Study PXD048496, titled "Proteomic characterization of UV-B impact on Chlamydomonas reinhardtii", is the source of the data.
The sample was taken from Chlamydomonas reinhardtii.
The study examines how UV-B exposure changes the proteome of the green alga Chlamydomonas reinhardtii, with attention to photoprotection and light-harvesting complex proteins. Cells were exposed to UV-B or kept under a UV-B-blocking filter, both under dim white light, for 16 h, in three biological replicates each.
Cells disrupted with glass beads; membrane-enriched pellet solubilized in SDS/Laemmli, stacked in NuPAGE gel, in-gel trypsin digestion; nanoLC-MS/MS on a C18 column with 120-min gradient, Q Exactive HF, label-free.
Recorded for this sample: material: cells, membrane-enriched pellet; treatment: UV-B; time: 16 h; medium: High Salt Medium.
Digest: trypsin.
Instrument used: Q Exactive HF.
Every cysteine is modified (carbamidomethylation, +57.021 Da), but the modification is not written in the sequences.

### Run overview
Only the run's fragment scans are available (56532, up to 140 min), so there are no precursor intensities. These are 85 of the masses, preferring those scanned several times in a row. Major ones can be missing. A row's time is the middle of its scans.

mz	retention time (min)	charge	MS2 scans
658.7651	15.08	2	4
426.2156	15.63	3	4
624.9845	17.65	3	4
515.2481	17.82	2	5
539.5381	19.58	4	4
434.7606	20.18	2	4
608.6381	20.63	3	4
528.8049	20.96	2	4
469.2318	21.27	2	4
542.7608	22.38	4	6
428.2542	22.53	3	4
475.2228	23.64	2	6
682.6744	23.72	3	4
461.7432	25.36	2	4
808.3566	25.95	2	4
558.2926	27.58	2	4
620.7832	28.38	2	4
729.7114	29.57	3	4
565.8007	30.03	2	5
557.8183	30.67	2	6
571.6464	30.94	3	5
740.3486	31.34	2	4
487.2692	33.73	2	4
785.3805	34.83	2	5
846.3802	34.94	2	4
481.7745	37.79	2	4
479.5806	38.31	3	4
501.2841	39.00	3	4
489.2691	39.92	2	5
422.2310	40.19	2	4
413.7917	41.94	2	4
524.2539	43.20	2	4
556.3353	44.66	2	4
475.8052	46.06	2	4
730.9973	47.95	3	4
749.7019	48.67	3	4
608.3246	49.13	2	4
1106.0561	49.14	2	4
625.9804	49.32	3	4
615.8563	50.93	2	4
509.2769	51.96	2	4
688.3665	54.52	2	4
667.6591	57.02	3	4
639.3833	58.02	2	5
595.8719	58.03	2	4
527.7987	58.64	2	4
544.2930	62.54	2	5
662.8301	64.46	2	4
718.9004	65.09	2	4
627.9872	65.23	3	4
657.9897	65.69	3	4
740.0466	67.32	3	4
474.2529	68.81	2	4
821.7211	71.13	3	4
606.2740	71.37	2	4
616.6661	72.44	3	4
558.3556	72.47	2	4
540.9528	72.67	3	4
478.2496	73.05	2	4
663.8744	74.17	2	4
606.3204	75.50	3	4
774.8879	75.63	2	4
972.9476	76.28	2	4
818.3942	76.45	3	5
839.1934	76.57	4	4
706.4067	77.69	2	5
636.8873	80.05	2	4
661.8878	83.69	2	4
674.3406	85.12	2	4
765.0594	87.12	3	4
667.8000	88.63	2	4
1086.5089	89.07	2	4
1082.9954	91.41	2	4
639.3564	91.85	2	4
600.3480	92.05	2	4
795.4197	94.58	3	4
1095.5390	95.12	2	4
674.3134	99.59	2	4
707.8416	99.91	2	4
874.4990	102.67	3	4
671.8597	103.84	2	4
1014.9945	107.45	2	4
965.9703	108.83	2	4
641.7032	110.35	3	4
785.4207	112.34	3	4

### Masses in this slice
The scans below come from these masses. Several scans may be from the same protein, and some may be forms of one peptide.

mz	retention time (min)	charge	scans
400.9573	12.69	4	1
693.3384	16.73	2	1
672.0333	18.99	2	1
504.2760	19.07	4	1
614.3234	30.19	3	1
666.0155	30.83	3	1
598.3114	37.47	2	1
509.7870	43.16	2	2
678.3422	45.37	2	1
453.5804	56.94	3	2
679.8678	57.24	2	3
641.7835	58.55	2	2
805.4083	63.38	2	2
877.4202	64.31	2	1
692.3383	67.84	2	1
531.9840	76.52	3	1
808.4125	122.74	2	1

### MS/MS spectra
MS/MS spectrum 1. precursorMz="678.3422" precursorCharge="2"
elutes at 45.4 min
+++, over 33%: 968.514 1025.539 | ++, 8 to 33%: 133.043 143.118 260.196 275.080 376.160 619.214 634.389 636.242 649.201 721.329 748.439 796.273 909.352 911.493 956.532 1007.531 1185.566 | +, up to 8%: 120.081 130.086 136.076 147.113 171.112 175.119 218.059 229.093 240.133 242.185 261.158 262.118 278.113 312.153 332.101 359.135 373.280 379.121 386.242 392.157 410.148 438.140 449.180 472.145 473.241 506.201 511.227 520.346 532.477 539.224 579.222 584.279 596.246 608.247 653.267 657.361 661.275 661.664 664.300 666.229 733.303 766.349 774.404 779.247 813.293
Peak identities: F immonium at 120.08, y1-NH3+ at 130.09, C(cam) immonium at 133.04, Y immonium at 136.08, a2+ at 143.12, y1+ at 147.11, b2+ at 171.11, internal CG at 218.06, internal NN at 229.09, y2-H2O+ at 242.19, y2+ at 260.20, internal FI at 261.16, internal NF at 262.12, internal CGG at 275.08, internal YN at 278.11, y3+ at 373.28, internal NNF at 376.16, internal YNN at 392.16, internal CGGY at 438.14, internal GYNN at 449.18, y4+ at 520.35, internal YNNF at 539.22, b6+ at 608.25, y5+ at 634.39, y6+ at 748.44, y7+ at 911.49, y8+ at 968.51, y9+ at 1025.54, y10+ at 1185.57
Putative peptide: GLCGGYNNFIIK - 99%

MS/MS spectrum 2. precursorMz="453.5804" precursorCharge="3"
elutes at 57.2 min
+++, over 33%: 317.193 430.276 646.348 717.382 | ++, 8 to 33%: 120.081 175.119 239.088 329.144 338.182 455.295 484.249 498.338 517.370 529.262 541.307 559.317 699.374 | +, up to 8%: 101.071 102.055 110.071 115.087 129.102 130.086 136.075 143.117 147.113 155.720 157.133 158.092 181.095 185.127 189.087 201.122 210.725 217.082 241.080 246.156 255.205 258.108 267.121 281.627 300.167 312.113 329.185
Peak identities: Q immonium at 101.07, E immonium at 102.06, internal AL-CO at 157.13, y1-NH3+ at 158.09, y1+ at 175.12, internal AL at 185.13, internal SE-CO at 189.09, b2+ at 201.12, internal SE at 217.08, y2+ at 246.16, internal QE at 258.11, y3-NH3+ at 300.17, y3+ at 317.19, internal QEA at 329.14, b3+ at 329.19, y4+ at 430.28, b5+ at 529.26, y5-H2O+ at 541.31, y5+ at 559.32, y6+ at 646.35, y7-H2O+ at 699.37, y7+ at 717.38
Putative peptide: SLQEALASELAAR - 99%

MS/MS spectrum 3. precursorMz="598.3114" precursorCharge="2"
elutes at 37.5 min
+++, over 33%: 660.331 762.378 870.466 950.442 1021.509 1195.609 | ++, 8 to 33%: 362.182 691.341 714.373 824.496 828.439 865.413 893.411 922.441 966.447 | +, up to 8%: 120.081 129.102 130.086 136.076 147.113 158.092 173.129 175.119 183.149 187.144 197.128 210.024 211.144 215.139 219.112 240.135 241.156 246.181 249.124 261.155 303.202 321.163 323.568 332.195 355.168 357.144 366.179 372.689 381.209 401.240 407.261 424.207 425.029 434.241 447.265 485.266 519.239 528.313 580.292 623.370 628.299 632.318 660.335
Peak identities: y1-H2O+ at 129.10, y1-NH3+ at 130.09, Y immonium at 136.08, y1+ at 147.11, y2+ at 246.18, y3+ at 303.20, b6-H2O++ at 372.69, y4+ at 434.24, b5+ at 691.34, b6+ at 762.38, b7+ at 893.41, a8+ at 922.44, b8+ at 950.44, precursor+ at 1195.61
Putative peptide: [+27.9949]-YRELTAMGVK - 75%

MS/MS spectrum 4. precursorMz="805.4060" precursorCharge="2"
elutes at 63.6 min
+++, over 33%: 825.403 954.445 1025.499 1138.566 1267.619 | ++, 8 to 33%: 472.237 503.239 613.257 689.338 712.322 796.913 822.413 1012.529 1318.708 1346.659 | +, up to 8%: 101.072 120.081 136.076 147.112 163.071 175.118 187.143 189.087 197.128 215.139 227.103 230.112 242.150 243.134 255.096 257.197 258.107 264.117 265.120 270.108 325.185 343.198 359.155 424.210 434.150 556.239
Peak identities: -
Putative peptide: unassigned

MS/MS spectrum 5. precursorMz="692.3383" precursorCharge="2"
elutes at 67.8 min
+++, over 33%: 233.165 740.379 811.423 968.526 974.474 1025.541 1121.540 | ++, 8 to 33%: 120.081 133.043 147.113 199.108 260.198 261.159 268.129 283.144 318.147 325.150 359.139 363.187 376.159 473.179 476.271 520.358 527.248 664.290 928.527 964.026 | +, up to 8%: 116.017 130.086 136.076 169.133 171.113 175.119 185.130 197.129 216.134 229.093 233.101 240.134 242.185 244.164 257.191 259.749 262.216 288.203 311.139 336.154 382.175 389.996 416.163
Against scan 1, this peptide measures about 27.99 Da heavier. Shared peaks include that scan's y1+, y2+, y4+, y8+ and y9+. Moved by the same mass: scan 1's b2+ to 199.11.
Peak identities: F immonium at 120.08, y1-NH3+ at 130.09, C(cam) immonium at 133.04, Y immonium at 136.08, y1+ at 147.11, a2+ at 171.11, b2+ at 199.11, y2-H2O+ at 242.19, y2+ at 260.20, b3+ at 359.14, internal NNF at 376.16, b4+ at 416.16, b5+ at 473.18, y4+ at 520.36, y8+ at 968.53, y9+ at 1025.54
Putative peptide: [+27.9949]-GLCGGYNNFIIK - 90%

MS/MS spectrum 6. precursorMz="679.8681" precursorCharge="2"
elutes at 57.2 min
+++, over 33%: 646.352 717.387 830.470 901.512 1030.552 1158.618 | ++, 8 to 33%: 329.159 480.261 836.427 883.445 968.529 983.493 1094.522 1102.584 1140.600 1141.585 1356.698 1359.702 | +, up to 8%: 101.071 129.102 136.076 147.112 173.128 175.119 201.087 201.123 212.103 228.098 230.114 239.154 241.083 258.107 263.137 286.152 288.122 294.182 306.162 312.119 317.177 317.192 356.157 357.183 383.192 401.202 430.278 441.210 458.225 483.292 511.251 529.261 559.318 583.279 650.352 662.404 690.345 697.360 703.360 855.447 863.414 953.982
Same neutral mass as scan 2, at another charge and at about the same time. Shared peaks include that scan's b2+, b5+, y1+, y3+, y4+, y5+, y6+ and y7+.
Peak identities: Q immonium at 101.07, a2+ at 173.13, y1+ at 175.12, internal EA at 201.09, b2+ at 201.12, internal QE-CO at 230.11, internal QE at 258.11, y3+ at 317.19, internal LASE at 401.20, y4+ at 430.28, b4+ at 458.23, b5-H2O+ at 511.25, b5+ at 529.26, y5+ at 559.32, y6+ at 646.35, y7+ at 717.39, y8+ at 830.47, y9+ at 901.51, y10+ at 1030.55, y11-H2O+ at 1140.60, y11-NH3+ at 1141.59, y11+ at 1158.62
Putative peptide: SLQEALASELAAR - 99%

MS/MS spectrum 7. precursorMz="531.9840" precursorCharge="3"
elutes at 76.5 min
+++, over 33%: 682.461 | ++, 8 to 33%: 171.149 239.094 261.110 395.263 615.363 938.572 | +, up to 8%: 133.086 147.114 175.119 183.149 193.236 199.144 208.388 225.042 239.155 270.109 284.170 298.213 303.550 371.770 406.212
Peak identities: y1+ at 147.11, a2+ at 171.15, b2+ at 199.14, y2+ at 284.17, b3+ at 298.21, internal PLLA at 395.26, y5+ at 615.36, y8+ at 938.57
Putative peptide: VVVTQEPLLALFHK - 90%

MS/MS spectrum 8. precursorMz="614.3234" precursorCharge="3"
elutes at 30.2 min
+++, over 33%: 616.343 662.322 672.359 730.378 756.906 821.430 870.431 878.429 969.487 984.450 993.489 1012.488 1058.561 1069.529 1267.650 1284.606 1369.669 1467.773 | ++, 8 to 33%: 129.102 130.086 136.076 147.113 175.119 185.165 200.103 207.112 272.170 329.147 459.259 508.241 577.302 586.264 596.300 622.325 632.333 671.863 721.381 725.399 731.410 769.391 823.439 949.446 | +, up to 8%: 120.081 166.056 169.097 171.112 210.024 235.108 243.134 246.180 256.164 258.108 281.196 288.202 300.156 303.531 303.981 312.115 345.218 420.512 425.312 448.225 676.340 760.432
Peak identities: F immonium at 120.08, y1-H2O+ at 129.10, y1-NH3+ at 130.09, y1+ at 147.11, b2+ at 200.10, y2+ at 246.18, internal EAV at 300.16, b3-NH3+ at 312.12, b3+ at 329.15, y11++ at 622.33, y12++ at 671.86, y6+ at 672.36, y13++ at 721.38, y14++ at 756.91, b8+ at 769.39, y15++ at 821.43
Putative peptide: AQEAVVNGRPFSEN[-17.0265]LVK - 70%

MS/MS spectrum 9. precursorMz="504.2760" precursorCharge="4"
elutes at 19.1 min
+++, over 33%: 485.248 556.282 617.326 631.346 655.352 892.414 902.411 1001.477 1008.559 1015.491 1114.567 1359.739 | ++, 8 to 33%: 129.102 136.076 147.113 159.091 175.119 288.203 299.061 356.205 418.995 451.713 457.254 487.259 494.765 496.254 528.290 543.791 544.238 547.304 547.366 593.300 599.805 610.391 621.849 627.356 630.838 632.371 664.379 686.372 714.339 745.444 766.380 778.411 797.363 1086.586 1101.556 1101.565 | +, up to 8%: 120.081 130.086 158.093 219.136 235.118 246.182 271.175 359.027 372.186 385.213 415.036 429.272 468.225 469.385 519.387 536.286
Peak identities: F immonium at 120.08, y1-H2O+ at 129.10, y1-NH3+ at 130.09, y1+ at 147.11, y2+ at 246.18, b3+ at 356.21, a4+ at 457.25, b4-NH3+ at 468.23, b4+ at 485.25, a5+ at 528.29, b5+ at 556.28, a6+ at 627.36, y11++ at 630.84, b6+ at 655.35, y12+ at 1359.74
Putative peptide: RAQEAVVNGRPFSENLVK - 90%

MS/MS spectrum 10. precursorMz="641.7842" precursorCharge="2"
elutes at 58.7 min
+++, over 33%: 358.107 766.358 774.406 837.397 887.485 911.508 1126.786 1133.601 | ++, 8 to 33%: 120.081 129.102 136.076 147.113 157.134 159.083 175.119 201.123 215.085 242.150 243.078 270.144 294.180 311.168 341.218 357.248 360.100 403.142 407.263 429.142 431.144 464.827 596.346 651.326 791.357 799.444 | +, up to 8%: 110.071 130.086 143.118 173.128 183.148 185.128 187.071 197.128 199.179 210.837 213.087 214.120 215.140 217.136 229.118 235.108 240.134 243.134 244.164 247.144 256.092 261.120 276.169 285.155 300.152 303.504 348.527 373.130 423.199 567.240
Peak identities: F immonium at 120.08, y1-H2O+ at 129.10, y1-NH3+ at 130.09, y1+ at 147.11, y2-H2O+ at 276.17, y2+ at 294.18, internal DDE at 360.10, y3+ at 407.26, y5+ at 651.33, y6+ at 766.36, y7+ at 837.40
Putative peptide: CVDAADDEIFK - 99%

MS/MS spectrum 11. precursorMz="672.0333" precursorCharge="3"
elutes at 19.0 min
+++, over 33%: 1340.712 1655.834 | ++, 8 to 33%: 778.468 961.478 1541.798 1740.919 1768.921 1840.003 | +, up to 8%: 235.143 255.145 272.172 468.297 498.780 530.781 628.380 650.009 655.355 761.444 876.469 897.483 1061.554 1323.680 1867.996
Peak identities: b6+ at 655.36, b14+ at 1541.80, b15+ at 1655.83, a16+ at 1740.92, b16+ at 1768.92, y17-H2O+ at 1840.00, b17+ at 1868.00
Putative peptide: RAQEAVVNGRPFSENLVK - 90%

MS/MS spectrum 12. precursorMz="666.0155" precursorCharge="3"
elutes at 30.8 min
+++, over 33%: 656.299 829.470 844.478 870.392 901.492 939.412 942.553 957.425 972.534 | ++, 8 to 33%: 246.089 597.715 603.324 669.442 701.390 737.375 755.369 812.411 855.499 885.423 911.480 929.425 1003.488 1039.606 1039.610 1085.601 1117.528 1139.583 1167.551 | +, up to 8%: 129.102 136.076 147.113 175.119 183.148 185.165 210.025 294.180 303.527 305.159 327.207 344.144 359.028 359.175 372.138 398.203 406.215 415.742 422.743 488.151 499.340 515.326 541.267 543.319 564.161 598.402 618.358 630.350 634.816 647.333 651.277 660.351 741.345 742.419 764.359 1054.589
Peak identities: y1-H2O+ at 129.10, y1+ at 147.11, internal EDV at 344.14, y4+ at 499.34, b4+ at 541.27, y5+ at 598.40, b5+ at 656.30, y6+ at 669.44, b6+ at 755.37, y7+ at 829.47, b7+ at 870.39, a8+ at 929.43, b8-H2O+ at 939.41, y8+ at 942.55, b8+ at 957.43, y9+ at 1039.61, b10+ at 1167.55
Putative peptide: [+27.9949]-VRQEDVDSPLCAVRPVK - 70%

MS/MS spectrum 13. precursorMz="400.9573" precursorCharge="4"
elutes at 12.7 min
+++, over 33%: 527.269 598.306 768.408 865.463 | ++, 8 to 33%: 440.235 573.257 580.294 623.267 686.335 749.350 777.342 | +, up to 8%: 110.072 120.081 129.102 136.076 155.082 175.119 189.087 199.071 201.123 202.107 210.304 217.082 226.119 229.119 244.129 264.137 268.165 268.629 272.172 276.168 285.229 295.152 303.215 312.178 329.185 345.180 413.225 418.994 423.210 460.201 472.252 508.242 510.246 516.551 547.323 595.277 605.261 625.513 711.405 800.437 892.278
Peak identities: H immonium at 110.07, Y immonium at 136.08, internal PG at 155.08, y1+ at 175.12, internal DT-CO at 189.09, internal DT-H2O at 199.07, a2+ at 201.12, internal DT at 217.08, b2+ at 229.12, internal DK at 244.13, y4++ at 264.14, internal PGI at 268.17, y2-NH3+ at 295.15, y2+ at 312.18, internal TDK at 345.18, y3-NH3+ at 423.21, y3+ at 440.24, internal DTDK at 460.20, internal TDKY at 508.24, y4-NH3+ at 510.25, y4+ at 527.27, y5-H2O+ at 580.29, y5+ at 598.31, y7+ at 768.41, y8+ at 865.46
Putative peptide: IDTDKYPGIASQHR - 99%

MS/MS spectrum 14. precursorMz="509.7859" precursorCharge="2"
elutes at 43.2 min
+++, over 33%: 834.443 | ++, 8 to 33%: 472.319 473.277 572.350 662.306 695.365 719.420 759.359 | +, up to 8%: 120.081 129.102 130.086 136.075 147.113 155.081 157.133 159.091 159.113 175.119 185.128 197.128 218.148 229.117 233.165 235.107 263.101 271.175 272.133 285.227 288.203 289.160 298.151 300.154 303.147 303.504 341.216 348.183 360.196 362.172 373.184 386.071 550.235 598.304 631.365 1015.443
Peak identities: F immonium at 120.08, a2+ at 157.13, y1+ at 175.12, b2+ at 185.13, internal LD at 229.12, internal DF-CO at 235.11, internal DF at 263.10, y2-NH3+ at 272.13, y2+ at 289.16, b3+ at 300.15, y3+ at 360.20, internal DFV at 362.17, y4+ at 473.28, y5+ at 572.35, y6+ at 719.42, y7+ at 834.44
Putative peptide: ALDFVLANR - 99%

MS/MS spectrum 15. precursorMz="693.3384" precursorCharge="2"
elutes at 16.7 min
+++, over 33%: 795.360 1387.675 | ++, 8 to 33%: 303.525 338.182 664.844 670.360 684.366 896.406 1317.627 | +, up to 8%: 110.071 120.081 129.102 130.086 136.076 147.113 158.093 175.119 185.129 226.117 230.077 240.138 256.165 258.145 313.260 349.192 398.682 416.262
Peak identities: Y immonium at 136.08, y1-NH3+ at 158.09, y1+ at 175.12, b2+ at 185.13, b3+ at 256.17, y2+ at 338.18, b7-H2O+ at 670.36, y7+ at 795.36, y8+ at 896.41
Putative peptide: LAAAYTPSSADYR - 99%

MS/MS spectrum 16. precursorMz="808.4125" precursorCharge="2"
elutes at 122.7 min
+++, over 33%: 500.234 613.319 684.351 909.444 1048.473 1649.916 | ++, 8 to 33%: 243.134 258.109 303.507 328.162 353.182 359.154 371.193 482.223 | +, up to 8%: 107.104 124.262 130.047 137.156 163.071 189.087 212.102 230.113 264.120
Peak identities: y2+ at 163.07, internal TS at 189.09, internal TQ-H2O at 212.10, internal TQ at 230.11, b2+ at 243.13, internal QE at 258.11, y3+ at 264.12, b3-H2O+ at 353.18, internal TQE at 359.15, b3+ at 371.19, b4-H2O+ at 482.22, b4+ at 500.23, b5+ at 613.32, b6+ at 684.35, b8-NH3+ at 909.44
Putative peptide: [+27.9949]-ITQELAEIVGGAAATSG - 40%

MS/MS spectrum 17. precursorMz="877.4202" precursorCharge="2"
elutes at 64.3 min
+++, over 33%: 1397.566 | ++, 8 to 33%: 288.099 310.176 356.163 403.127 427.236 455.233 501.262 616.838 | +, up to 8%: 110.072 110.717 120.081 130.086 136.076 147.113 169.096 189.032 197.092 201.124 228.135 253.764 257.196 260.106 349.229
Peak identities: F immonium at 120.08, y1-NH3+ at 130.09, y1+ at 147.11, b1+ at 189.03, a2+ at 260.11, b2+ at 288.10, b3+ at 403.13
Putative peptide: [+27.9949]-CVDAADDEIFKLTTK - 40%

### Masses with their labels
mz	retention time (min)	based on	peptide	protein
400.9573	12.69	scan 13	IDTDKYPGIASQHR	TRXy
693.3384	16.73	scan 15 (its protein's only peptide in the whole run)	LAAAYTPSSADYR	Nucleoporin Nup54 alpha-helical domain-containing protein (A0A2K3D6R8) (rests on one peptide)
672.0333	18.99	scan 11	RAQEAVVNGRPFSENLVK	ATPC
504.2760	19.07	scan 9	RAQEAVVNGRPFSENLVK	ATPC
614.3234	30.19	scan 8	AQEAVVNGRPFSEN[-17.0265]LVK (uncertain)	ATPC, if the peptide is right
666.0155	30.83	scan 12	[+27.9949]-VRQEDVDSPLCAVRPVK (uncertain)	ATPC, if the peptide is right
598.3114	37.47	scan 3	[+27.9949]-YRELTAMGVK (uncertain)	ATPC, if the peptide is right
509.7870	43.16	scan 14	ALDFVLANR	peptidylprolyl isomerase (A0A2K3D521)
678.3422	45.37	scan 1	GLCGGYNNFIIK	ATPC
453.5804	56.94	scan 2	SLQEALASELAAR	ATPC
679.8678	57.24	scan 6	SLQEALASELAAR	ATPC
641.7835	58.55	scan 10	CVDAADDEIFK	ATPC
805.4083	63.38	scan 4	no label	-
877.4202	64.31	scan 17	[+27.9949]-CVDAADDEIFKLTTK (only a guess)	ATPC, if the peptide is right
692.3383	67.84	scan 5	[+27.9949]-GLCGGYNNFIIK	ATPC
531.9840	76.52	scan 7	VVVTQEPLLALFHK	Inositol hexakisphosphate and diphosphoinositol-pentakisphosphate kinase (A0A2K3DY21)
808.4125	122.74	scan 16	[+27.9949]-ITQELAEIVGGAAATSG (only a guess)	ATPC, if the peptide is right

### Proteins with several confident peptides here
- Scans 1, 2, 5, 6, 9, 10 and 11: 4 peptides of ATP synthase gamma chain, chloroplastic (ATPC, P12113). These scans cover residues 67-84, 121-132, 239-249 and 300-312 of its 358 residues. Scans 3, 8, 12, 16 and 17 may belong here too.